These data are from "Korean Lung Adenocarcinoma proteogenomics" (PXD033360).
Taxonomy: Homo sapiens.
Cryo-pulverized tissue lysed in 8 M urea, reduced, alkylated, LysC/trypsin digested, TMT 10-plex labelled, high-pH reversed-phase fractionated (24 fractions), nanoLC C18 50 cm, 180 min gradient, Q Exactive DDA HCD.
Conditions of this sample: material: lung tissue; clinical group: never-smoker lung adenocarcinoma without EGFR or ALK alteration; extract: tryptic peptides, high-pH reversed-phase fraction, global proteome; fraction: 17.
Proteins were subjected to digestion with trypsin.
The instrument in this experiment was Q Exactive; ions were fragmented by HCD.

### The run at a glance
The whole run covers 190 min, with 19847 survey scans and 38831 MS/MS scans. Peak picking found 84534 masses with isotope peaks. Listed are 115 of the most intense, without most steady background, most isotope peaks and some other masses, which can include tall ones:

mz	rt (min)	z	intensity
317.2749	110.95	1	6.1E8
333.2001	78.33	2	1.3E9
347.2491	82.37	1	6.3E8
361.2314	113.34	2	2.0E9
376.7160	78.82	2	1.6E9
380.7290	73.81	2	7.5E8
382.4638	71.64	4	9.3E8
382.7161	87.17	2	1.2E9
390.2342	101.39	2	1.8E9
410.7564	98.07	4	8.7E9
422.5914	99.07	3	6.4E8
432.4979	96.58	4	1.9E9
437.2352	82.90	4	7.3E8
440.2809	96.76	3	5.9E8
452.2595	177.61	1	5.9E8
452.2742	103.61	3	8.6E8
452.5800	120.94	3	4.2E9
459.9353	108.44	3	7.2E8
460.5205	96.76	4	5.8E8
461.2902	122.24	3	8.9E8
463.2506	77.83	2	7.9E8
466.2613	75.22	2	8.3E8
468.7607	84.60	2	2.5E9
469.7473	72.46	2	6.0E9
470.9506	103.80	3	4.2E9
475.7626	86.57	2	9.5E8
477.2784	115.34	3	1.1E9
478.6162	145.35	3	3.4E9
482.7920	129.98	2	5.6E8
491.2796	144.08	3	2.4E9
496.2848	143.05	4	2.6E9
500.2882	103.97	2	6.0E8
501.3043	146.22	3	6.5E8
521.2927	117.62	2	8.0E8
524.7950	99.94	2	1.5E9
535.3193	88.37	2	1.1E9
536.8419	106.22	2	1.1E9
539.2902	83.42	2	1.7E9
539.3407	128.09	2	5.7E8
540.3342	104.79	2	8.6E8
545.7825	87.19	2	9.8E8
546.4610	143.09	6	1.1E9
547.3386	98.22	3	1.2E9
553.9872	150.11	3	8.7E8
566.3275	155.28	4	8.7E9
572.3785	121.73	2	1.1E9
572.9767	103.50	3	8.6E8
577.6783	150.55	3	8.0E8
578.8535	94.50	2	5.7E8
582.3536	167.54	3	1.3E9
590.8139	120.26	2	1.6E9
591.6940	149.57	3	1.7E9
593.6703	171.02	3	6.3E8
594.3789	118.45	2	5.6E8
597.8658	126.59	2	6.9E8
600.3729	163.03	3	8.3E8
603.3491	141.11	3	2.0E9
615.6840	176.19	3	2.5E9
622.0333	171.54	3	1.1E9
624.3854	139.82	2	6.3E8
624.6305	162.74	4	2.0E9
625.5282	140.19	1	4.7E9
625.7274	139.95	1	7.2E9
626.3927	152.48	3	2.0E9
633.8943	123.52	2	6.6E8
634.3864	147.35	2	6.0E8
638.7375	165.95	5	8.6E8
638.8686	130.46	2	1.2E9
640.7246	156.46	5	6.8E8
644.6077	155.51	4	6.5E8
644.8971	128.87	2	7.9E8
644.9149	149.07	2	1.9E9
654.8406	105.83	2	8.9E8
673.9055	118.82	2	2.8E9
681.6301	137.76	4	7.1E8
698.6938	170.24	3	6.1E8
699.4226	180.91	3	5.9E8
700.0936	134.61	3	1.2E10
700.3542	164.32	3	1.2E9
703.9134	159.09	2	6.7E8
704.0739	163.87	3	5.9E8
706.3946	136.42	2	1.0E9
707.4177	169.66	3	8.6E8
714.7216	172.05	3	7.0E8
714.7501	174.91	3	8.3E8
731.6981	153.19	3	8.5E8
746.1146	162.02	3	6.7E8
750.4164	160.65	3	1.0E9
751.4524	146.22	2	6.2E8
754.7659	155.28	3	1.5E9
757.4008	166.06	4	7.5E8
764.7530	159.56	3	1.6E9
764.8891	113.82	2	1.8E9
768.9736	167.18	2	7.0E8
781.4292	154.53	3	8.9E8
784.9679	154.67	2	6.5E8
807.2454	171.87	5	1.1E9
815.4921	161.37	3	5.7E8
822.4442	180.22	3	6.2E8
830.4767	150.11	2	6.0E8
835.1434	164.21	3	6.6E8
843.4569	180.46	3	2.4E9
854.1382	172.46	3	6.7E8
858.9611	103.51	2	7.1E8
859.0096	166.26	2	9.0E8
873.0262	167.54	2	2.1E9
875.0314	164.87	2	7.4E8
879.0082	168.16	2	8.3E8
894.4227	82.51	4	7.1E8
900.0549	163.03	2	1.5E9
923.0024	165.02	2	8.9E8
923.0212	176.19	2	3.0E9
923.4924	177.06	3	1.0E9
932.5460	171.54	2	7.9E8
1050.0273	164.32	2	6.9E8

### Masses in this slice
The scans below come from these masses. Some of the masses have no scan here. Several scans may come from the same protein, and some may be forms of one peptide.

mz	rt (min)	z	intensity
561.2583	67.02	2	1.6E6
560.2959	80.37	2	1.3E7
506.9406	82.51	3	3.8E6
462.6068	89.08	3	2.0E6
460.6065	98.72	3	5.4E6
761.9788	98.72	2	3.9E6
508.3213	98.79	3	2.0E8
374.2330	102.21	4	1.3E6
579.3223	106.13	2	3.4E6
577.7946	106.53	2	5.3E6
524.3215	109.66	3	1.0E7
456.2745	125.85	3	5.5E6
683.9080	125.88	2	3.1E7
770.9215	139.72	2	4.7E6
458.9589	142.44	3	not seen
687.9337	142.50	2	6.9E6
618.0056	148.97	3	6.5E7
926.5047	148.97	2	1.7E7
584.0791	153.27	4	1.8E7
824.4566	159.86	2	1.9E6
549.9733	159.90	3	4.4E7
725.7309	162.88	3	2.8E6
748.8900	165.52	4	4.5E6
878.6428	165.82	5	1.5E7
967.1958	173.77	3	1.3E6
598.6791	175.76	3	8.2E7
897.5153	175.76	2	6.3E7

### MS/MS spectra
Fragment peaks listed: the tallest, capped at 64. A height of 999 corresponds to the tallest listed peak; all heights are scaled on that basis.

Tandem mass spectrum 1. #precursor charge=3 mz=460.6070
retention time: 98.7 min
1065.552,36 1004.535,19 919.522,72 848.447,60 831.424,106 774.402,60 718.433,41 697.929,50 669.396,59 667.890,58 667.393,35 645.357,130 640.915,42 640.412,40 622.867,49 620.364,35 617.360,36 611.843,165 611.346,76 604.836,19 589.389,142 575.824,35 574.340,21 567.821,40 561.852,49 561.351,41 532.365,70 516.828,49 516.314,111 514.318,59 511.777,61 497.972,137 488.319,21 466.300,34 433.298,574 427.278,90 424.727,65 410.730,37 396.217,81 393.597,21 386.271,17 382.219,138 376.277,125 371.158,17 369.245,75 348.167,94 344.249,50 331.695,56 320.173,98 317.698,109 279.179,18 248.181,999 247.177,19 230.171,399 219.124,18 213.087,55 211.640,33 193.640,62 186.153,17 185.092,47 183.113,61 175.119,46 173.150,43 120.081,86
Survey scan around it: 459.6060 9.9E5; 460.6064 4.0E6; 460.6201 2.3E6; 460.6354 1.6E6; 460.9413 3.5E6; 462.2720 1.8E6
Peak annotations:
m/z 376.277: y1 +K[TMT6plex]
m/z 433.298: y2 +G
m/z 532.365: y3 +V
m/z 589.389: y4 +G
m/z 718.433: y5 +E
m/z 386.271: b1 +[TMT6plex]-R
m/z 193.640: b1(2+)
m/z 331.695: b3(2+) +FE
m/z 396.217: b4(2+) +E
m/z 848.447: b5 +G
m/z 424.727: b5(2+)
m/z 1004.535: b7 +VG
m/z 516.314: b2-17
m/z 645.357: b3-17
m/z 774.402: b4-17
m/z 831.424: b5-17
m/z 120.081: imm F
m/z 230.171: cleaved tag
Plausible peptides:
- [TMT6plex]-RFEEGVGK[TMT6plex] (0.99)
Protein: Exocyst complex component 8 (EXOC8, Q8IYI6)

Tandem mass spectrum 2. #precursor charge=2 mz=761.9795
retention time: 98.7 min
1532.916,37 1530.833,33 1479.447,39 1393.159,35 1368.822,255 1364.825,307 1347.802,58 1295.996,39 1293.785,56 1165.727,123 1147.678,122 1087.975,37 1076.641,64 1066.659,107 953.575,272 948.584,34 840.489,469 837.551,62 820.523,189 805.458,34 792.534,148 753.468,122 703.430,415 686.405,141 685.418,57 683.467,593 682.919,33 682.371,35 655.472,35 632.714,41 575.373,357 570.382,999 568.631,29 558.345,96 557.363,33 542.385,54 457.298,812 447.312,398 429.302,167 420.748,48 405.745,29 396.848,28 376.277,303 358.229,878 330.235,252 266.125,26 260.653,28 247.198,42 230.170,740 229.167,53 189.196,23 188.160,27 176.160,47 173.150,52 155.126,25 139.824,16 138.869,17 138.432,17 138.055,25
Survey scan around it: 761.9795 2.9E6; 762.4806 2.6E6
Peak annotations:
m/z 376.277: y1 +K[TMT6plex]
m/z 447.312: y2 +A
m/z 575.373: y3 +Q
m/z 703.430: y4 +Q
m/z 840.489: y5 +H
m/z 420.748: y5(2+)
m/z 953.575: y6 +L
m/z 1066.659: y7 +L
m/z 1165.727: y8 +V
m/z 358.229: b1 +[TMT6plex]-Q
m/z 457.298: b2 +V
m/z 570.382: b3 +L
m/z 683.467: b4 +L
m/z 820.523: b5 +H
m/z 948.584: b6 +Q
m/z 1076.641: b7 +Q
m/z 1147.678: b8 +A
m/z 557.363: y3-18
m/z 558.345: y3-17
m/z 685.418: y4-18
m/z 686.405: y4-17
m/z 330.235: a1
m/z 429.302: a2
m/z 542.385: a3
m/z 655.472: a4
m/z 792.534: a5
m/z 753.468: prec-17(2+)
m/z 266.125: int. HQ
m/z 230.170: cleaved tag
Plausible peptides:
- [TMT6plex]-QVLLHQQAK[TMT6plex] (0.99)
Protein: Lactotransferrin (LTF, P02788)

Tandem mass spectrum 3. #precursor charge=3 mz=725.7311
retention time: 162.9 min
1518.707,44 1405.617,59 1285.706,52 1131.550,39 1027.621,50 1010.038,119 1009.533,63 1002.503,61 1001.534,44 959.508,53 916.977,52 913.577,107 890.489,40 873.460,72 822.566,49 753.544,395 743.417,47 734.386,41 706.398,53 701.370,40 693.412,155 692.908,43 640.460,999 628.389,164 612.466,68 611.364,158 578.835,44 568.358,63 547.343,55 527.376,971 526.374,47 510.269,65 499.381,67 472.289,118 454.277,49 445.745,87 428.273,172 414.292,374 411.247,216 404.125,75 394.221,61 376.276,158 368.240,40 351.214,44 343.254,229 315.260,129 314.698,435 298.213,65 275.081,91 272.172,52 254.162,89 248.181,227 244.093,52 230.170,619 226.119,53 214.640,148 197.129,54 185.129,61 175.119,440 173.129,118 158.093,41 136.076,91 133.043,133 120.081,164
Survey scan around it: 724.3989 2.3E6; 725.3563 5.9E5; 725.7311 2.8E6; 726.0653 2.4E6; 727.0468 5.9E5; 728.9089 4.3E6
Peak annotations:
m/z 175.119: y1 +R
m/z 428.273: y3 +PR
m/z 214.640: y3(2+)
m/z 628.389: y5 +SI
m/z 314.698: y5(2+)
m/z 743.417: y6 +D
m/z 890.489: y7 +F
m/z 445.745: y7(2+)
m/z 510.269: y8(2+) +E
m/z 916.977: y15(2+)
m/z 343.254: b1 +[TMT6plex]-L
m/z 414.292: b2 +A
m/z 527.376: b3 +L
m/z 640.460: b4 +I
m/z 753.544: b5 +I
m/z 913.577: b6 +C[Carbamidomethyl]
m/z 1027.621: b7 +N
m/z 1285.706: b9 +EE
m/z 158.093: y1-17
m/z 411.247: y3-17
m/z 611.364: y5-17
m/z 873.460: y7-17
m/z 1002.503: y8-17
m/z 1131.550: y9-17
m/z 1405.617: y11-17
m/z 1518.707: y12-17
m/z 315.260: a1
m/z 499.381: a3
m/z 612.466: a4
m/z 185.129: int. AL
m/z 244.093: int. NE
m/z 254.162: int. PR
m/z 275.081: int. C[Carbamidomethyl]N
m/z 298.213: int. ALI
m/z 404.125: int. C[Carbamidomethyl]NE
m/z 454.277: int. SIPR
m/z 120.081: imm F
m/z 133.043: imm C(cam)
m/z 230.170: cleaved tag
Plausible peptides:
- [TMT6plex]-LALIIC[Carbamidomethyl]NEEFDSIPRR (0.99)
Protein: Caspase-1 (CASP1, P29466)

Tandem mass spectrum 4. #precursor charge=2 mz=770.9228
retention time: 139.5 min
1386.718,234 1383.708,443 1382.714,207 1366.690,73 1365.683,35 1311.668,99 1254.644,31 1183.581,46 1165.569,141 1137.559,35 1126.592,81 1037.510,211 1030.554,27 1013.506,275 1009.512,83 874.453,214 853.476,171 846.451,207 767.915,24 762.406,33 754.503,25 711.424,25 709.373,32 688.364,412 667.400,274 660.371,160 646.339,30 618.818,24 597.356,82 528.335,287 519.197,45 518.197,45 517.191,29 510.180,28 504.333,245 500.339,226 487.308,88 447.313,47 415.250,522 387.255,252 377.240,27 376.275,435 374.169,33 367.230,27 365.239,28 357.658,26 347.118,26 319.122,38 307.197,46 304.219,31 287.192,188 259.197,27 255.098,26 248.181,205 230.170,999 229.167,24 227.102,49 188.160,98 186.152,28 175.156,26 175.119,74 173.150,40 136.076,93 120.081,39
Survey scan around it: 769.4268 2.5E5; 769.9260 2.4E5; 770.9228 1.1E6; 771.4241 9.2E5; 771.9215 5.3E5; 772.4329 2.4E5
Peak annotations:
m/z 376.275: y1 +K[TMT6plex]
m/z 504.333: y2 +Q
m/z 667.400: y3 +Y
m/z 853.476: y4 +W
m/z 1013.506: y5 +C[Carbamidomethyl]
m/z 1126.592: y6 +I
m/z 1254.644: y7 +Q
m/z 287.192: b1 +[TMT6plex]-G
m/z 415.250: b2 +Q
m/z 528.335: b3 +I
m/z 688.364: b4 +C[Carbamidomethyl]
m/z 874.453: b5 +W
m/z 1037.510: b6 +Y
m/z 1165.569: b7 +Q
m/z 487.308: y2-17
m/z 259.197: a1
m/z 387.255: a2
m/z 500.339: a3
m/z 660.371: a4
m/z 846.451: a5
m/z 1009.512: a6
m/z 762.406: prec-17(2+)
m/z 319.122: int. C[Carbamidomethyl]W-28
m/z 347.118: int. C[Carbamidomethyl]W
m/z 510.180: int. C[Carbamidomethyl]WY
m/z 136.076: imm Y
m/z 230.170: cleaved tag
Plausible peptides:
- [TMT6plex]-GQIC[Carbamidomethyl]WYQK[TMT6plex] (0.99)
Protein: Farnesyl pyrophosphate synthase (FDPS, P14324)

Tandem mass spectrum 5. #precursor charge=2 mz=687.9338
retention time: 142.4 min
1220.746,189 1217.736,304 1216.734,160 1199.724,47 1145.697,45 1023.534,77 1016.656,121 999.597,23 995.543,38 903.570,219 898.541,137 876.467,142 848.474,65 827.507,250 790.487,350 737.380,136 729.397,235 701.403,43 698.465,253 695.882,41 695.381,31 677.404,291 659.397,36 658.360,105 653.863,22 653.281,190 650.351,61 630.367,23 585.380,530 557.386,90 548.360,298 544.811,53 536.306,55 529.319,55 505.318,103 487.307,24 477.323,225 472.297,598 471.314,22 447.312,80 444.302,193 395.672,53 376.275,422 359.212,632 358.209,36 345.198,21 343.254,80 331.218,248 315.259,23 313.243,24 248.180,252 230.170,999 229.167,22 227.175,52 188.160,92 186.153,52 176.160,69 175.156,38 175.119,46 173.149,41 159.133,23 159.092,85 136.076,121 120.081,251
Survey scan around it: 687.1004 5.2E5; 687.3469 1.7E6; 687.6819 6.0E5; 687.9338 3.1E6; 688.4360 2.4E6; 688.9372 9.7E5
Peak annotations:
m/z 376.275: y1 +K[TMT6plex]
m/z 477.323: y2 +T
m/z 548.360: y3 +A
m/z 677.404: y4 +E
m/z 790.487: y5 +I
m/z 903.570: y6 +I
m/z 1016.656: y7 +I
m/z 359.212: b1 +[TMT6plex]-E
m/z 472.297: b2 +I
m/z 585.380: b3 +I
m/z 698.465: b4 +I
m/z 827.507: b5 +E
m/z 898.541: b6 +A
m/z 999.597: b7 +T
m/z 659.397: y4-18
m/z 331.218: a1
m/z 444.302: a2
m/z 557.386: a3
m/z 227.175: int. II
m/z 230.170: cleaved tag
Plausible peptides:
- [TMT6plex]-EIIIEATK[TMT6plex] (0.99)
Protein: Exocyst complex component 8 (EXOC8, Q8IYI6)

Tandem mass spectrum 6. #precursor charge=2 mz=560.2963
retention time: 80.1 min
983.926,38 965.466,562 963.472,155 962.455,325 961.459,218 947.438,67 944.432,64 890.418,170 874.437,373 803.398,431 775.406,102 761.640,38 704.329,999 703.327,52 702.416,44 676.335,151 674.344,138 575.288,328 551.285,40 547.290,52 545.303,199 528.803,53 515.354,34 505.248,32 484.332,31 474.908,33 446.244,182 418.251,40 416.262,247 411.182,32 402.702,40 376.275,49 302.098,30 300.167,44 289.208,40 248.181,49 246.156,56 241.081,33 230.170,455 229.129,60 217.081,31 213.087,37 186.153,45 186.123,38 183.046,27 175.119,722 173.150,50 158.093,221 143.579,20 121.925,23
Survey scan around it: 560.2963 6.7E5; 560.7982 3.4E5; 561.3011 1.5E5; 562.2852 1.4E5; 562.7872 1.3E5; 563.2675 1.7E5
Peak annotations:
m/z 175.119: y1 +R
m/z 246.156: y2 +A
m/z 416.262: y4 +VA
m/z 545.303: y5 +E
m/z 674.344: y6 +E
m/z 446.244: b2 +[TMT6plex]-SE
m/z 575.288: b3 +E
m/z 704.329: b4 +E
m/z 803.398: b5 +V
m/z 874.437: b6 +A
m/z 158.093: y1-17
m/z 229.129: y2-17
m/z 300.167: y3-17
m/z 289.208: a1
m/z 418.251: a2
m/z 547.290: a3
m/z 676.335: a4
m/z 775.406: a5
m/z 551.285: prec-18(2+)
m/z 230.170: cleaved tag
Plausible peptides:
- [TMT6plex]-SEEEVAAR (0.99)
Protein: Lactotransferrin (LTF, P02788)

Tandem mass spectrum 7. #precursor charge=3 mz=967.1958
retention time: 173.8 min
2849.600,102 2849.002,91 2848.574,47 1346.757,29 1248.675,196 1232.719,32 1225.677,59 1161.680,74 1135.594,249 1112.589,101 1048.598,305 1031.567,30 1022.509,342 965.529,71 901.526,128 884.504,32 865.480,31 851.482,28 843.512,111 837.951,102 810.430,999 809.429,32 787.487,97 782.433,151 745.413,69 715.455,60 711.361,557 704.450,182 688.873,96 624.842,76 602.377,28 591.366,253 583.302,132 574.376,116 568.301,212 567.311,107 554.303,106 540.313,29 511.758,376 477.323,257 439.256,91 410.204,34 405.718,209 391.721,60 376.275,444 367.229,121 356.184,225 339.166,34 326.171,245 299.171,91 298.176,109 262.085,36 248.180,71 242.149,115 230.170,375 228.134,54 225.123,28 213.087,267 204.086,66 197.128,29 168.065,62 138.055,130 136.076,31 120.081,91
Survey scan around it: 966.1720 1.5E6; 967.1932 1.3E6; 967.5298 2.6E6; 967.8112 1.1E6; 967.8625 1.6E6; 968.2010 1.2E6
Peak annotations:
m/z 376.275: y1 +K[TMT6plex]
m/z 477.323: y2 +T
m/z 591.366: y3 +N
m/z 704.450: y4 +L
m/z 851.482: y5 +M[Oxidation]
m/z 965.529: y6 +N
m/z 1112.589: y7 +F
m/z 1225.677: y8 +I
m/z 367.229: b1 +[TMT6plex]-H
m/z 583.302: b3 +SE
m/z 711.361: b4 +Q
m/z 356.184: b4(2+)
m/z 810.430: b5 +V
m/z 405.718: b5(2+)
m/z 1022.509: b7 +PD
m/z 511.758: b7(2+)
m/z 1135.594: b8 +I
m/z 568.301: b8(2+)
m/z 1248.675: b9 +L
m/z 624.842: b9(2+)
m/z 688.873: b10(2+) +Q
m/z 745.413: b11(2+) +L
m/z 837.951: b13(2+) +NA
m/z 787.487: y5-64
m/z 901.526: y6-64
m/z 1048.598: y7-64
m/z 1161.680: y8-64
m/z 1232.719: y9-64
m/z 1346.757: y10-64
m/z 782.433: a5
m/z 197.128: int. VP
m/z 213.087: int. PD
m/z 228.134: int. QV
m/z 242.149: int. LQ
m/z 262.085: int. NM[Oxidation]
m/z 299.171: int. LNA
m/z 326.171: int. PDI
m/z 439.256: int. PDIL
m/z 567.311: int. PDILQ
m/z 120.081: imm F
m/z 230.170: cleaved tag
Plausible peptides:
- [TMT6plex]-HSEQVPDILQLNAIFNM[Oxidation]LNTK[TMT6plex] (0.99)
Protein: Caspase-1 (CASP1, P29466)

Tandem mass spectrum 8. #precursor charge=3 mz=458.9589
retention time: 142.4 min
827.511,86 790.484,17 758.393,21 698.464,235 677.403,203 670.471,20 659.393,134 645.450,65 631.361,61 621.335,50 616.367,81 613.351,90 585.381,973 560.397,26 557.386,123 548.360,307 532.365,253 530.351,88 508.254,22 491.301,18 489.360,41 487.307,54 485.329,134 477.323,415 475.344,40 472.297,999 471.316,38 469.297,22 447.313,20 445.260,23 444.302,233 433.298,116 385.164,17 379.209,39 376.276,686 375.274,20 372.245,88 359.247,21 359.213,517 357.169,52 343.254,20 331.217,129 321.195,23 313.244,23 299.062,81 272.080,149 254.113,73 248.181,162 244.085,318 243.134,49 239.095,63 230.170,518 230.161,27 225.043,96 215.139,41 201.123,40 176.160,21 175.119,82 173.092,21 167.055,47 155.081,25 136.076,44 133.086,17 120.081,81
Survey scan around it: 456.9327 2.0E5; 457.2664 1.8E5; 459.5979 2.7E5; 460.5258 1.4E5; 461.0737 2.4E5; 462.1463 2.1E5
The same neutral mass as scan 5, at another charge and at about the same time. The peaks in common include scan 5's b3, b4, b5, y1, y2, y3, y4 and y5.
Peak annotations:
m/z 376.276: y1 +K[TMT6plex]
m/z 477.323: y2 +T
m/z 548.360: y3 +A
m/z 677.403: y4 +E
m/z 790.484: y5 +I
m/z 359.213: b1 +[TMT6plex]-E
m/z 472.297: b2 +I
m/z 585.381: b3 +I
m/z 698.464: b4 +I
m/z 827.511: b5 +E
m/z 359.247: y1-17
m/z 230.161: y2-18(2+)
m/z 530.351: y3-18
m/z 659.393: y4-18
m/z 331.217: a1
m/z 444.302: a2
m/z 557.386: a3
m/z 670.471: a4
m/z 155.081: int. AT-18
m/z 173.092: int. AT
m/z 215.139: int. IE-28
m/z 243.134: int. IE
m/z 230.170: cleaved tag
Plausible peptides:
- [TMT6plex]-EIIIEATK[TMT6plex] (0.99)
Protein: Exocyst complex component 8 (EXOC8, Q8IYI6)

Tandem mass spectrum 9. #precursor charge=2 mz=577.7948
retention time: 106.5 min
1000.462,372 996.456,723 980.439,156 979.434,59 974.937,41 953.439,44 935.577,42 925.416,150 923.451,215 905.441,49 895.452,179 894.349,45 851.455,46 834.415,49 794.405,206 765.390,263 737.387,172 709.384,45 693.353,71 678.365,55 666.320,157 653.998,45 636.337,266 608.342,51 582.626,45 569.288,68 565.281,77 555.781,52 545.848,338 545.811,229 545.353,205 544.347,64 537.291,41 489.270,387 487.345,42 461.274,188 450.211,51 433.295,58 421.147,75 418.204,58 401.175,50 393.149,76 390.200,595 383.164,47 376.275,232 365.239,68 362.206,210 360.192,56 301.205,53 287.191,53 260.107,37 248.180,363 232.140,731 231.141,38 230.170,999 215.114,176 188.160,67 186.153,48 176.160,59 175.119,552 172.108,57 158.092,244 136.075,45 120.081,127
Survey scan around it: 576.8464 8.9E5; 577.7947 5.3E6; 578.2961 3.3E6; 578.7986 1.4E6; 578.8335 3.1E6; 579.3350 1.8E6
Peak annotations:
m/z 175.119: y1 +R
m/z 232.140: y2 +G
m/z 418.204: y4 +GE
m/z 666.320: y6 +FT
m/z 765.390: y7 +V
m/z 390.200: b1 +[TMT6plex]-C[Carbamidomethyl]
m/z 489.270: b2 +V
m/z 636.337: b3 +F
m/z 737.387: b4 +T
m/z 794.405: b5 +G
m/z 923.451: b6 +E
m/z 158.092: y1-17
m/z 215.114: y2-17
m/z 401.175: y4-17
m/z 905.441: b6-18
m/z 362.206: a1
m/z 461.274: a2
m/z 608.342: a3
m/z 895.452: a6
m/z 120.081: imm F
m/z 230.170: cleaved tag
Plausible peptides:
- [TMT6plex]-C[Carbamidomethyl]VFTGEGR (0.99)
Protein: Peptidyl-glycine alpha-amidating monooxygenase (PAM, P19021)

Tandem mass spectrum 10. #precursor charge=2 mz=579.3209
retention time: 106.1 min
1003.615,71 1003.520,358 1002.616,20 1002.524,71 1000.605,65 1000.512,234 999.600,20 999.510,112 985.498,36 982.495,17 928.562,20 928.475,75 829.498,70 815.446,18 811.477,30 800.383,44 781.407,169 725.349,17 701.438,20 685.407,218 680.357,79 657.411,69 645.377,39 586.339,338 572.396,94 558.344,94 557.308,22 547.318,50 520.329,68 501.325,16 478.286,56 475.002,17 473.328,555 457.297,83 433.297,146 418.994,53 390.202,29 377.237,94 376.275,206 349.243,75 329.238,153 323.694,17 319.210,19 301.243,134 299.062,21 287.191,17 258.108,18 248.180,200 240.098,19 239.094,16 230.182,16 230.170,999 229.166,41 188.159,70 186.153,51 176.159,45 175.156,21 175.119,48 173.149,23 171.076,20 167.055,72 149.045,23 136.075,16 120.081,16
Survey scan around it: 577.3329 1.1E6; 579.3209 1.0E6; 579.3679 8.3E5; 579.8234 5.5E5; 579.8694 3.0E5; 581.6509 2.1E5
Peak annotations: nothing assigned
Plausible peptides: no peptide assigned

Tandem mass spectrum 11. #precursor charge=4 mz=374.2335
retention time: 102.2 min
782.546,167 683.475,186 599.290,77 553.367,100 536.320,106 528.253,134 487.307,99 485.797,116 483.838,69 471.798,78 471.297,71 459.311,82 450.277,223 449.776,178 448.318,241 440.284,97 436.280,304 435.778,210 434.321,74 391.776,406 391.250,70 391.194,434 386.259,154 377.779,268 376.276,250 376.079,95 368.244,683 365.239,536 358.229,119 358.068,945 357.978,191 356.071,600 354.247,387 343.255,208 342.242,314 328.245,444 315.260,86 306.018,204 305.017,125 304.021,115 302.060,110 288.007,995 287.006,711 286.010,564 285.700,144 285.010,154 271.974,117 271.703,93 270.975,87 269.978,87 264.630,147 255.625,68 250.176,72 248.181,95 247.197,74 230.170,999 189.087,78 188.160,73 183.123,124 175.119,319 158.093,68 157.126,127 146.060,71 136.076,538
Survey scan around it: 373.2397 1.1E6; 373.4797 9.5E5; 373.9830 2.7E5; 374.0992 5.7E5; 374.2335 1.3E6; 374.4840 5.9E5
Peak annotations:
m/z 175.119: y1 +R
m/z 391.194: y3 +SE
m/z 528.253: y4 +H
m/z 264.630: y4(2+)
m/z 599.290: y5 +A
m/z 285.700: b3(2+) +[TMT6plex]-RAL
m/z 683.475: b4 +I
m/z 342.242: b4(2+)
m/z 782.546: b5 +V
m/z 391.776: b5(2+)
m/z 448.318: b6(2+) +L
m/z 483.838: b7(2+) +A
m/z 158.093: y1-17
m/z 255.625: y4-18(2+)
m/z 440.284: b2-17
m/z 553.367: b3-17
m/z 230.170: cleaved tag
Plausible peptides:
- [TMT6plex]-RALIVLAHSER (0.99)
Protein: NAD(P)H dehydrogenase [quinone] 1 (NQO1, P15559)

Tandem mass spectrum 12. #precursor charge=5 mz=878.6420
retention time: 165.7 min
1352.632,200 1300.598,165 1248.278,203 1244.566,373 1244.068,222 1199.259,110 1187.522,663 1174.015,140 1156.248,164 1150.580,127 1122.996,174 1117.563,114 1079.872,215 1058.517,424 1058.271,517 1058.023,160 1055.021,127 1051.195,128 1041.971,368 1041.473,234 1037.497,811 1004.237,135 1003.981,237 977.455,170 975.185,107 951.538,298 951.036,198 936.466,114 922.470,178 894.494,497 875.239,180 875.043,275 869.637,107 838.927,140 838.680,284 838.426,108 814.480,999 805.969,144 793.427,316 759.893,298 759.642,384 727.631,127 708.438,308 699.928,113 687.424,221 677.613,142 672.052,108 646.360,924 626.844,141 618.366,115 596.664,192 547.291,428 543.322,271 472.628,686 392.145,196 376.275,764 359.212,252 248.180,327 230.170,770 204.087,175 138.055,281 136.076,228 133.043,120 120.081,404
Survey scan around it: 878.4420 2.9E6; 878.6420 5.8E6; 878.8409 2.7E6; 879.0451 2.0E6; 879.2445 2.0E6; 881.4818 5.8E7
Peak annotations:
m/z 376.275: y1 +K[TMT6plex]
m/z 687.424: y4 +PVD
m/z 708.438: y8(2+)
m/z 472.628: y8(3+)
m/z 814.480: y10(2+) +PD
m/z 543.322: y10(3+)
m/z 894.494: y11(2+) +C[Carbamidomethyl]
m/z 596.664: y11(3+)
m/z 951.036: y12(2+) +L
m/z 672.052: y13(3+) +L
m/z 1079.872: y23(3+)
m/z 1117.563: y24(3+) +L
m/z 359.212: b1 +[TMT6plex]-E
m/z 547.291: b3 +ST
m/z 646.360: b4 +V
m/z 793.427: b5 +F
m/z 922.470: b6 +E
m/z 1037.497: b7 +D
m/z 1150.580: b8 +L
m/z 1352.632: b10 +SD
m/z 1041.473: b16(2+)
m/z 1122.996: b17(2+) +Y
m/z 1187.522: b18(2+) +E
m/z 1244.068: b19(2+) +L
m/z 1300.598: b20(2+) +L
m/z 699.928: y8-17(2+)
m/z 805.969: y10-17(2+)
m/z 618.366: a4
m/z 392.145: int. FED
m/z 120.081: imm F
m/z 133.043: imm C(cam)
m/z 136.076: imm Y
m/z 230.170: cleaved tag
m/z 951.538: y12(2+) 13C
m/z 1041.971: b16(2+) 13C
m/z 1244.566: b19(2+) 13C
Plausible peptides:
- [TMT6plex]-ESTVFEDLSDEAERDEYELLC[Carbamidomethyl]PDNTRK[TMT6plex]PVDK[TMT6plex] with an M+2 precursor (0.99)
Protein: Lactotransferrin (LTF, P02788)

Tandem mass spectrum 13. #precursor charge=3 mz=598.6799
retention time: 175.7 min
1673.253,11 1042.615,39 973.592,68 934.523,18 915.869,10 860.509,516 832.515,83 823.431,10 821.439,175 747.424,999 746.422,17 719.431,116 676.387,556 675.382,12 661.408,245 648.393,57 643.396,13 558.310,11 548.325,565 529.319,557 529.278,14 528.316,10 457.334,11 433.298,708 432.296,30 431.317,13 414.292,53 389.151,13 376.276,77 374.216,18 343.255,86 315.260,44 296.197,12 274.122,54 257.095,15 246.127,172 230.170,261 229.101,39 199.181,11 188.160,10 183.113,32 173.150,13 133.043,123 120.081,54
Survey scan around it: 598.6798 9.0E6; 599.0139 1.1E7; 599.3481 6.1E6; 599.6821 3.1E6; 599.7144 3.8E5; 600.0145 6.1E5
Peak annotations:
m/z 376.276: y1 +K[TMT6plex]
m/z 433.298: y2 +G
m/z 548.325: y3 +D
m/z 661.408: y4 +L
m/z 821.439: y5 +C[Carbamidomethyl]
m/z 934.523: y6 +L
m/z 343.255: b1 +[TMT6plex]-L
m/z 414.292: b2 +A
m/z 529.319: b3 +D
m/z 676.387: b4 +F
m/z 747.424: b5 +A
m/z 860.509: b6 +L
m/z 973.592: b7 +L
m/z 643.396: y4-18
m/z 315.260: a1
m/z 648.393: a4
m/z 719.431: a5
m/z 832.515: a6
m/z 246.127: int. LC[Carbamidomethyl]-28
m/z 274.122: int. LC[Carbamidomethyl]
m/z 389.151: int. C[Carbamidomethyl]LD
m/z 120.081: imm F
m/z 133.043: imm C(cam)
m/z 230.170: cleaved tag
Plausible peptides:
- [TMT6plex]-LADFALLC[Carbamidomethyl]LDGK[TMT6plex] (0.99)
Protein: Lactotransferrin (LTF, P02788)

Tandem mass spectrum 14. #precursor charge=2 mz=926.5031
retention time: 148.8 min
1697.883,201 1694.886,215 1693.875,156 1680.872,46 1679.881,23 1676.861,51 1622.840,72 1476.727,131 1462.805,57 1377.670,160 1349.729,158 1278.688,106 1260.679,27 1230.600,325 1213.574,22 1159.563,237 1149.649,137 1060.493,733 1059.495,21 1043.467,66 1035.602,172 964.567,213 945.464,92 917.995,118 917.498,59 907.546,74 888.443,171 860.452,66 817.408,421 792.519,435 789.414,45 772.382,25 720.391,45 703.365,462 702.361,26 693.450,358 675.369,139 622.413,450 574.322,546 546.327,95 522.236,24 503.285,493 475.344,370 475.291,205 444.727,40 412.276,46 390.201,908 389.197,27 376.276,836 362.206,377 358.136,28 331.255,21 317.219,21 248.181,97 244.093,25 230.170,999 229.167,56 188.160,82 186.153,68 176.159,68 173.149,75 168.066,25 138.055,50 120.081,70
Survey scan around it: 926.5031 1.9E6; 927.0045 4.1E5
Peak annotations:
m/z 376.276: y1 +K[TMT6plex]
m/z 475.344: y2 +V
m/z 622.413: y3 +F
m/z 693.450: y4 +A
m/z 792.519: y5 +V
m/z 907.546: y6 +D
m/z 964.567: y7 +G
m/z 1035.602: y8 +A
m/z 1149.649: y9 +N
m/z 1278.688: y10 +E
m/z 1349.729: y11 +A
m/z 675.369: y11(2+)
m/z 1462.805: y12 +L
m/z 390.201: b1 +[TMT6plex]-C[Carbamidomethyl]
m/z 503.285: b2 +L
m/z 574.322: b3 +A
m/z 703.365: b4 +E
m/z 817.408: b5 +N
m/z 888.443: b6 +A
m/z 945.464: b7 +G
m/z 1060.493: b8 +D
m/z 1159.563: b9 +V
m/z 1230.600: b10 +A
m/z 1377.670: b11 +F
m/z 1476.727: b12 +V
m/z 1260.679: y10-18
m/z 1043.467: b8-17
m/z 1213.574: b10-17
m/z 362.206: a1
m/z 475.291: a2
m/z 546.327: a3
m/z 789.414: a5
m/z 860.452: a6
m/z 917.498: prec-18(2+)
m/z 917.995: prec-17(2+)
m/z 244.093: int. EN
m/z 358.136: int. NAGD
m/z 120.081: imm F
m/z 230.170: cleaved tag
Plausible peptides:
- [TMT6plex]-C[Carbamidomethyl]LAENAGDVAFVK[TMT6plex] (0.99)
Protein: Lactotransferrin (LTF, P02788)

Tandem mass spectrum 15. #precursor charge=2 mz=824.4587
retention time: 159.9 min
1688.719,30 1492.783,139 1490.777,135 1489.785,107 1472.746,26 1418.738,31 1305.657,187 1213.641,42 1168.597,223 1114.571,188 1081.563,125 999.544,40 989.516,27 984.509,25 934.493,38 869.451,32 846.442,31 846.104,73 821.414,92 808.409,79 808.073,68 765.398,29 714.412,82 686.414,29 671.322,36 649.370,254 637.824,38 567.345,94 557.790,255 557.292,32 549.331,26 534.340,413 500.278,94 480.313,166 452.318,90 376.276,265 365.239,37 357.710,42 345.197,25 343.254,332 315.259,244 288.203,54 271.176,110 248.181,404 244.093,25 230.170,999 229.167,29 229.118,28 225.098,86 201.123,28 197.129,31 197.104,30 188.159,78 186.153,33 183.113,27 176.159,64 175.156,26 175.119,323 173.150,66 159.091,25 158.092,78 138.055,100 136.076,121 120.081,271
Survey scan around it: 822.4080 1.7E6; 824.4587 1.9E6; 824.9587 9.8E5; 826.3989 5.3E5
Peak annotations:
m/z 175.119: y1 +R
m/z 288.203: y2 +L
m/z 534.340: y4 +VF
m/z 649.370: y5 +D
m/z 821.414: y7 +GD
m/z 934.493: y8 +L
m/z 1081.563: y9 +F
m/z 1168.597: y10 +S
m/z 1305.657: y11 +H
m/z 343.254: b1 +[TMT6plex]-L
m/z 480.313: b2 +H
m/z 567.345: b3 +S
m/z 714.412: b4 +F
m/z 999.544: b7 +LGD
m/z 500.278: b7(2+)
m/z 1114.571: b8 +D
m/z 557.790: b8(2+)
m/z 1213.641: b9 +V
m/z 158.092: y1-17
m/z 271.176: y2-17
m/z 549.331: b3-18
m/z 315.259: a1
m/z 452.318: a2
m/z 686.414: a4
m/z 197.104: int. HS-28
m/z 225.098: int. HS
m/z 120.081: imm F
m/z 230.170: cleaved tag
Plausible peptides:
- [TMT6plex]-LHSFLGDDVFLR (0.99)
Protein: Glycogen phosphorylase, liver form (PYGL, P06737)

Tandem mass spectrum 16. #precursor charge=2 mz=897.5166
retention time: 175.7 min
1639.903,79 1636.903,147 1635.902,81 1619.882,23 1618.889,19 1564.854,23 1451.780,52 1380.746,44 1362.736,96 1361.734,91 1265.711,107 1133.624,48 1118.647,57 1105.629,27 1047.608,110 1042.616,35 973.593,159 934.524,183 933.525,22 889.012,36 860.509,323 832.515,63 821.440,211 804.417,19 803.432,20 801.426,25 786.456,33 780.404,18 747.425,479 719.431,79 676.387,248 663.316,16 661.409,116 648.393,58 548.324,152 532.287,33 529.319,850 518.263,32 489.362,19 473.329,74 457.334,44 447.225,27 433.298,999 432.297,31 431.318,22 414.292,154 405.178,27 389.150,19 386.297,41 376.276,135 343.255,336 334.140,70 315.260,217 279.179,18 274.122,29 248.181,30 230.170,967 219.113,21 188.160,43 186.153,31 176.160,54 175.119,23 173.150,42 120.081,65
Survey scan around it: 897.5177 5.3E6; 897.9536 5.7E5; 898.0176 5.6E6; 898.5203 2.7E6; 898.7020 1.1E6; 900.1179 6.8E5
Same neutral mass as scan 13, in a different charge state and at about the same time. The peaks in common include that scan's b6, b7, y1, y2, y3, y4, y5 and y6.
Peak annotations:
m/z 376.276: y1 +K[TMT6plex]
m/z 433.298: y2 +G
m/z 548.324: y3 +D
m/z 661.409: y4 +L
m/z 821.440: y5 +C[Carbamidomethyl]
m/z 934.524: y6 +L
m/z 1047.608: y7 +L
m/z 1118.647: y8 +A
m/z 1265.711: y9 +F
m/z 1380.746: y10 +D
m/z 1451.780: y11 +A
m/z 343.255: b1 +[TMT6plex]-L
m/z 414.292: b2 +A
m/z 529.319: b3 +D
m/z 676.387: b4 +F
m/z 747.425: b5 +A
m/z 860.509: b6 +L
m/z 973.593: b7 +L
m/z 1133.624: b8 +C[Carbamidomethyl]
m/z 1361.734: b10 +LD
m/z 803.432: y5-18
m/z 804.417: y5-17
m/z 1362.736: y10-18
m/z 315.260: a1
m/z 386.297: a2
m/z 648.393: a4
m/z 719.431: a5
m/z 832.515: a6
m/z 1105.629: a8
m/z 889.012: prec-17(2+)
m/z 219.113: int. FA
m/z 274.122: int. LC[Carbamidomethyl]
m/z 334.140: int. ADF
m/z 389.150: int. C[Carbamidomethyl]LD
m/z 405.178: int. ADFA
m/z 447.225: int. DFAL
m/z 120.081: imm F
m/z 230.170: cleaved tag
Plausible peptides:
- [TMT6plex]-LADFALLC[Carbamidomethyl]LDGK[TMT6plex] (0.99)
Protein: Lactotransferrin (LTF, P02788)

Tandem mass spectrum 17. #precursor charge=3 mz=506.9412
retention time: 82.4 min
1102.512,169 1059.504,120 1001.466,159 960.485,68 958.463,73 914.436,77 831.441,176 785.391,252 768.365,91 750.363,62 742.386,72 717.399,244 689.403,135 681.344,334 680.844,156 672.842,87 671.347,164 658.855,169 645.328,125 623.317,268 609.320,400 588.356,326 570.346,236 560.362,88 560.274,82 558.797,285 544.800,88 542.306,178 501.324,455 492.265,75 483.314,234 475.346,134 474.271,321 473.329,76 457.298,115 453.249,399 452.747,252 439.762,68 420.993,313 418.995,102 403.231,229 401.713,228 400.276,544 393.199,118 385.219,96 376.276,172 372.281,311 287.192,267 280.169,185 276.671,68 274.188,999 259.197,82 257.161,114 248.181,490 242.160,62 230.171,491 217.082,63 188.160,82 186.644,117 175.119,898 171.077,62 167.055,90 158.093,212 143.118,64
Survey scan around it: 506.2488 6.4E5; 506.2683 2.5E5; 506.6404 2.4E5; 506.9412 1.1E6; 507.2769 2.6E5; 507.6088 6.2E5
Peak annotations:
m/z 175.119: y1 +R
m/z 274.188: y2 +V
m/z 403.231: y3 +E
m/z 280.169: y4(2+) +R
m/z 401.713: y6(2+) +NE
m/z 560.274: y9(2+) +TSE
m/z 287.192: b1 +[TMT6plex]-G
m/z 400.276: b2 +I
m/z 501.324: b3 +T
m/z 588.356: b4 +S
m/z 717.399: b5 +E
m/z 831.441: b6 +N
m/z 960.485: b7 +E
m/z 558.797: b8(2+) +R
m/z 623.317: b9(2+) +E
m/z 158.093: y1-17
m/z 257.161: y2-17
m/z 385.219: y3-18
m/z 542.306: y4-17
m/z 671.347: y5-17
m/z 785.391: y6-17
m/z 393.199: y6-17(2+)
m/z 914.436: y7-17
m/z 1001.466: y8-17
m/z 1102.512: y9-17
m/z 483.314: b3-18
m/z 570.346: b4-18
m/z 259.197: a1
m/z 372.281: a2
m/z 473.329: a3
m/z 560.362: a4
m/z 689.403: a5
m/z 217.082: int. SE
m/z 230.171: cleaved tag
Plausible peptides:
- [TMT6plex]-GITSENEREVR (0.99)
Protein: Wolframin (WFS1, O76024)

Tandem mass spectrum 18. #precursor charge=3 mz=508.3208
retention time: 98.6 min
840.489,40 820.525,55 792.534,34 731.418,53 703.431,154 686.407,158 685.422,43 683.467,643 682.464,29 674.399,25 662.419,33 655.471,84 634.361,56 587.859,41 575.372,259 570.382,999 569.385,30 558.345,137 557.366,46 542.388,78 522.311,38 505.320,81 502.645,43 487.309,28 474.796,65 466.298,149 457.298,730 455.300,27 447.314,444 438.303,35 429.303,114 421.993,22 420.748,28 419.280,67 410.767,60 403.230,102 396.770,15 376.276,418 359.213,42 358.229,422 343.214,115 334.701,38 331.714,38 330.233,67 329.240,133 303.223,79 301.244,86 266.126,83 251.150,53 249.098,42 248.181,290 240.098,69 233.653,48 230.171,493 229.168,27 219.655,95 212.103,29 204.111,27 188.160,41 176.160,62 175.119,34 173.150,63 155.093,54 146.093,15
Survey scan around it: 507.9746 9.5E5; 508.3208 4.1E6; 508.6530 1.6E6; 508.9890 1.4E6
The same neutral mass as scan 2, at another charge and at about the same time. The peaks in common include scan 2's b4, b5, y1, y2, y3, y4, y5 and y5(2+).
Peak annotations:
m/z 376.276: y1 +K[TMT6plex]
m/z 447.314: y2 +A
m/z 575.372: y3 +Q
m/z 703.431: y4 +Q
m/z 840.489: y5 +H
m/z 420.748: y5(2+)
m/z 358.229: b1 +[TMT6plex]-Q
m/z 457.298: b2 +V
m/z 570.382: b3 +L
m/z 683.467: b4 +L
m/z 820.525: b5 +H
m/z 410.767: b5(2+)
m/z 474.796: b6(2+) +Q
m/z 557.366: y3-18
m/z 558.345: y3-17
m/z 685.422: y4-18
m/z 686.407: y4-17
m/z 330.233: a1
m/z 429.303: a2
m/z 542.388: a3
m/z 655.471: a4
m/z 792.534: a5
m/z 502.645: prec-17(3+)
m/z 251.150: int. LH
m/z 266.126: int. HQ
m/z 230.171: cleaved tag
Plausible peptides:
- [TMT6plex]-QVLLHQQAK[TMT6plex] (0.99)
Protein: Lactotransferrin (LTF, P02788)

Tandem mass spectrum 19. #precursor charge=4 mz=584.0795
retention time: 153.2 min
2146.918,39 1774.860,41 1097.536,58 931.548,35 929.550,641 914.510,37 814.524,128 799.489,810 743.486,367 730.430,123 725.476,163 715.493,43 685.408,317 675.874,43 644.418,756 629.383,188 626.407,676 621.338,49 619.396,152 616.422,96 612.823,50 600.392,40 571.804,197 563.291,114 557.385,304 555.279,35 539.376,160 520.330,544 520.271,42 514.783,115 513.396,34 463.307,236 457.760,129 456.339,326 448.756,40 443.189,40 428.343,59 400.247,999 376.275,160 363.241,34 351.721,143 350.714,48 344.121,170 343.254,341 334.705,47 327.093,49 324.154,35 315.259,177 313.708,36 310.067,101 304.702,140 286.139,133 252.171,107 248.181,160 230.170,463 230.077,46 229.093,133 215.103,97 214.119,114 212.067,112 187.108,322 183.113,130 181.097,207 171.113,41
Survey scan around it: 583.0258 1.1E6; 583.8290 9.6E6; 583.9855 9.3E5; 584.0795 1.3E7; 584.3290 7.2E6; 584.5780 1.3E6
Peak annotations:
m/z 376.275: y1 +K[TMT6plex]
m/z 463.307: y2 +S
m/z 520.330: y3 +G
m/z 619.396: y4 +V
m/z 343.254: b1 +[TMT6plex]-L
m/z 456.339: b2 +I
m/z 557.385: b3 +T
m/z 644.418: b4 +S
m/z 743.486: b5 +V
m/z 814.524: b6 +A
m/z 929.550: b7 +D
m/z 799.489: y6-64
m/z 914.510: y7-64
m/z 539.376: b3-18
m/z 626.407: b4-18
m/z 725.476: b5-18
m/z 315.259: a1
m/z 428.343: a2
m/z 616.422: a4
m/z 715.493: a5
m/z 171.113: int. VA
m/z 187.108: int. SV
m/z 214.119: int. VN
m/z 215.103: int. DV
m/z 229.093: int. NN
m/z 230.077: int. ND
m/z 286.139: int. VAD
m/z 344.121: int. NND
m/z 443.189: int. VNND
m/z 230.170: cleaved tag
Plausible peptides:
- [TMT6plex]-LITSVADVVNNDPM[Oxidation]VGSK[TMT6plex] (0.90)
Protein: Glycogen phosphorylase, liver form (PYGL, P06737)

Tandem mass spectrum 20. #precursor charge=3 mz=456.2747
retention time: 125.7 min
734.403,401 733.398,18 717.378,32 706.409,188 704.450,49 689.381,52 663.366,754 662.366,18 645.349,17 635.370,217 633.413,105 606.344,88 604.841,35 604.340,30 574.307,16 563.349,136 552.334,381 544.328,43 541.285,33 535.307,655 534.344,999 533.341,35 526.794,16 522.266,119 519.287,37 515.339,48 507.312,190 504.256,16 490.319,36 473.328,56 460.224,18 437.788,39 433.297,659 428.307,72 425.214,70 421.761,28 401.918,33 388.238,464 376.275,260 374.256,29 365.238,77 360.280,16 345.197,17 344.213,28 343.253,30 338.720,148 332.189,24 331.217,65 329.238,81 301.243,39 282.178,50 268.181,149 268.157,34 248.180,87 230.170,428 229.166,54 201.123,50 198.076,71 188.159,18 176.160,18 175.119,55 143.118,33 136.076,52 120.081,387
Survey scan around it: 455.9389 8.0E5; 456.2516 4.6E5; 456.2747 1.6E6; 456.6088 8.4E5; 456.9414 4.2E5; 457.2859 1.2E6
Peak annotations:
m/z 376.275: y1 +K[TMT6plex]
m/z 433.297: y2 +G
m/z 534.344: y3 +T
m/z 633.413: y4 +V
m/z 704.450: y5 +A
m/z 331.217: b1 +[TMT6plex]-T
m/z 388.238: b2 +G
m/z 535.307: b3 +F
m/z 663.366: b4 +Q
m/z 734.403: b5 +A
m/z 344.213: y5-17(2+)
m/z 645.349: b4-18
m/z 717.378: b5-17
m/z 507.312: a3
m/z 635.370: a4
m/z 706.409: a5
m/z 201.123: int. VT
m/z 120.081: imm F
m/z 230.170: cleaved tag
Plausible peptides:
- [TMT6plex]-TGFQAVTGK[TMT6plex] (0.99)
Protein: Eukaryotic translation initiation factor 2 subunit 2 (EIF2S2, P20042)

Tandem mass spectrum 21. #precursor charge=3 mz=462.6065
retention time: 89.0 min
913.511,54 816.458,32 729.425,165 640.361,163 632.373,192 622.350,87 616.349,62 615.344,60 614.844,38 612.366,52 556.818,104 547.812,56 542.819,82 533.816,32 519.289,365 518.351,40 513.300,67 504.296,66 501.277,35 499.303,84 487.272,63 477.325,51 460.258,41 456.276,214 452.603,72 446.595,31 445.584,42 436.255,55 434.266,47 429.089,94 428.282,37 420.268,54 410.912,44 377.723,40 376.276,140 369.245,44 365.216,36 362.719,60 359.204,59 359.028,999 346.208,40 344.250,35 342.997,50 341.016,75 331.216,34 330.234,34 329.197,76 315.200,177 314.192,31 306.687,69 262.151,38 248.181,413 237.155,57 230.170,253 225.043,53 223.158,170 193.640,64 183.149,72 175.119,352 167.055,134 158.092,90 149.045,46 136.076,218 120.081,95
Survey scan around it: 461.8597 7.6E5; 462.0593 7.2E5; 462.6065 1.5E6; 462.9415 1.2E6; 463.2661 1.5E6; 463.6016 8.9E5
Peak annotations:
m/z 175.119: y1 +R
m/z 519.289: y5
m/z 632.373: y6 +L
m/z 729.425: y7 +P
m/z 365.216: y7(2+)
m/z 816.458: y8 +S
m/z 913.511: y9 +P
m/z 193.640: b1(2+) +[TMT6plex]-R
m/z 237.155: b2(2+) +S
m/z 329.197: b4(2+) +PS
m/z 377.723: b5(2+) +P
m/z 434.266: b6(2+) +L
m/z 513.300: b8(2+) +GT
m/z 556.818: b9(2+) +S
m/z 158.092: y1-17
m/z 501.277: y5-18
m/z 615.344: y6-17
m/z 456.276: b2-17
m/z 640.361: b4-17
m/z 504.296: b8-18(2+)
m/z 547.812: b9-18(2+)
m/z 230.170: cleaved tag
Plausible peptides:
- [TMT6plex]-RSPSPLGTSVR (0.99)
Protein: Pleckstrin homology-like domain family B member 2 (PHLDB2, Q86SQ0)

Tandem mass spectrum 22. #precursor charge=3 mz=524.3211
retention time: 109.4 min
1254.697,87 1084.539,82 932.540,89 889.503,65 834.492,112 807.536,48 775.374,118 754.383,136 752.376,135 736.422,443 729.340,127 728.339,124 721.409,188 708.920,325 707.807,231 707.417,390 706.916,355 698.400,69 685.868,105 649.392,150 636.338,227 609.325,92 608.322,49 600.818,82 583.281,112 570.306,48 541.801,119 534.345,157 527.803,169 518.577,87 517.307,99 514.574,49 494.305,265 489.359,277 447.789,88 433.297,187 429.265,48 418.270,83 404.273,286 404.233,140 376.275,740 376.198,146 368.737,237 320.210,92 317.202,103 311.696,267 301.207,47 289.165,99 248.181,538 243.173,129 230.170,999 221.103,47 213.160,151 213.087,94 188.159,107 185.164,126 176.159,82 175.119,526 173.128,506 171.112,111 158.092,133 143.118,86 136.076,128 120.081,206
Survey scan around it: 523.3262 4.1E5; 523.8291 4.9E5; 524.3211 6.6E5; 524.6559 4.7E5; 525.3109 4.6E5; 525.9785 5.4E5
Peak annotations:
m/z 376.275: y1 +K[TMT6plex]
m/z 489.359: y2 +I
m/z 649.392: y3 +C[Carbamidomethyl]
m/z 736.422: y4 +S
m/z 932.540: y6 +PV
m/z 243.173: b2(2+) +[TMT6plex]-VR
m/z 320.210: b4(2+) +GP
m/z 368.737: b5(2+) +P
m/z 418.270: b6(2+) +V
m/z 541.801: b8(2+) +SC[Carbamidomethyl]
m/z 311.696: b4-17(2+)
m/z 230.170: cleaved tag
Plausible peptides:
- [TMT6plex]-VRGPPVSC[Carbamidomethyl]IK[TMT6plex] (0.99)
Protein: Lactotransferrin (LTF, P02788)

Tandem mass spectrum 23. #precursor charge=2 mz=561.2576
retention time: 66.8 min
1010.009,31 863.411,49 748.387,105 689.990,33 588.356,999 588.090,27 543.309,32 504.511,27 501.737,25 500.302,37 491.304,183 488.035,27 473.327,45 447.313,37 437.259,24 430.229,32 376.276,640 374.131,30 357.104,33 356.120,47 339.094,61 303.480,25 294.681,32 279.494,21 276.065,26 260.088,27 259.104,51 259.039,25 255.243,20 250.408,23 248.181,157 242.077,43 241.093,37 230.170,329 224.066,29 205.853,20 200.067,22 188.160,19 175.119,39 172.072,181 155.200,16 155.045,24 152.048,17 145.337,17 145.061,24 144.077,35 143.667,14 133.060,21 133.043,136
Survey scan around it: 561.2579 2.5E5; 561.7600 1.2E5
Peak annotations:
m/z 376.276: y1 +K[TMT6plex]
m/z 491.304: y2 +D
m/z 588.356: y3 +P
m/z 748.387: y4 +C[Carbamidomethyl]
m/z 863.411: y5 +D
m/z 172.072: b2 +NG
m/z 259.104: b3 +S
m/z 374.131: b4 +D
m/z 155.045: b2-17
m/z 241.093: b3-18
m/z 242.077: b3-17
m/z 356.120: b4-18
m/z 357.104: b4-17
m/z 144.077: a2
m/z 145.061: int. GS
m/z 260.088: int. GSD
m/z 276.065: int. DC[Carbamidomethyl]
m/z 133.043: imm C(cam)
m/z 230.170: cleaved tag
Plausible peptides:
- NGSDC[Carbamidomethyl]PDK[TMT6plex] (0.99)
Protein: Lactotransferrin (LTF, P02788)

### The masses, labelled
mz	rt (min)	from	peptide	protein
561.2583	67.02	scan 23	NGSDC[Carbamidomethyl]PDK[TMT6plex]	LTF
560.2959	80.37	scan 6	[TMT6plex]-SEEEVAAR	LTF
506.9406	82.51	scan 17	[TMT6plex]-GITSENEREVR	WFS1
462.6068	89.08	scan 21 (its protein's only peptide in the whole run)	[TMT6plex]-RSPSPLGTSVR	PHLDB2 (rests on one peptide)
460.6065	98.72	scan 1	[TMT6plex]-RFEEGVGK[TMT6plex]	EXOC8
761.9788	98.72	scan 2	[TMT6plex]-QVLLHQQAK[TMT6plex]	LTF
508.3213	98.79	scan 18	[TMT6plex]-QVLLHQQAK[TMT6plex]	LTF
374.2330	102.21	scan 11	[TMT6plex]-RALIVLAHSER	NQO1
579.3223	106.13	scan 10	unknown	-
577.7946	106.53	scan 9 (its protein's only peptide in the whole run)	[TMT6plex]-C[Carbamidomethyl]VFTGEGR	PAM (rests on one peptide)
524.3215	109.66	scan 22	[TMT6plex]-VRGPPVSC[Carbamidomethyl]IK[TMT6plex]	LTF
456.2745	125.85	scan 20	[TMT6plex]-TGFQAVTGK[TMT6plex]	EIF2S2
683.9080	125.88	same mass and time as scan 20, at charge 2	[TMT6plex]-TGFQAVTGK[TMT6plex]	EIF2S2
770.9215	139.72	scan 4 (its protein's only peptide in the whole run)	[TMT6plex]-GQIC[Carbamidomethyl]WYQK[TMT6plex]	FDPS (rests on one peptide)
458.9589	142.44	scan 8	[TMT6plex]-EIIIEATK[TMT6plex]	EXOC8
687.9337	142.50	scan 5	[TMT6plex]-EIIIEATK[TMT6plex]	EXOC8
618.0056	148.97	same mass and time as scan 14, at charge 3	[TMT6plex]-C[Carbamidomethyl]LAENAGDVAFVK[TMT6plex]	LTF
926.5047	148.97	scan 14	[TMT6plex]-C[Carbamidomethyl]LAENAGDVAFVK[TMT6plex]	LTF
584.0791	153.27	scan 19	[TMT6plex]-LITSVADVVNNDPM[Oxidation]VGSK[TMT6plex]	PYGL
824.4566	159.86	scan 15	[TMT6plex]-LHSFLGDDVFLR	PYGL
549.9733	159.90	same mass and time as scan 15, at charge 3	[TMT6plex]-LHSFLGDDVFLR	PYGL
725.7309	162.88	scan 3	[TMT6plex]-LALIIC[Carbamidomethyl]NEEFDSIPRR	CASP1
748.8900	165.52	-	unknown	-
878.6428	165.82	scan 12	[TMT6plex]-ESTVFEDLSDEAERDEYELLC[Carbamidomethyl]PDNTRK[TMT6plex]PVDK[TMT6plex] with an M+2 precursor	LTF
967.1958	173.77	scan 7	[TMT6plex]-HSEQVPDILQLNAIFNM[Oxidation]LNTK[TMT6plex]	CASP1
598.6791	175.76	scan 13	[TMT6plex]-LADFALLC[Carbamidomethyl]LDGK[TMT6plex]	LTF
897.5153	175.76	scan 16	[TMT6plex]-LADFALLC[Carbamidomethyl]LDGK[TMT6plex]	LTF

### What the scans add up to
- Scans 1, 5 and 8: 2 peptides of Exocyst complex component 8 (EXOC8, Q8IYI6). These scans cover residues 560-567 and 692-699 of its 725 residues.
- Scans 2, 6, 12, 13, 14, 16, 18, 22 and 23: 7 peptides of Lactotransferrin (LTF, P02788). These scans cover residues 48-57, 230-260, 353-360, 553-565, 587-598, 630-638 and 642-649 of its 710 residues.
- Scans 3 and 7: 2 peptides of Caspase-1 (CASP1, P29466). These scans cover residues 164-179 and 248-268 of its 404 residues.
- Scans 15 and 19: 2 peptides of Glycogen phosphorylase, liver form (PYGL, P06737). These scans cover residues 522-533 and 623-640 of its 847 residues.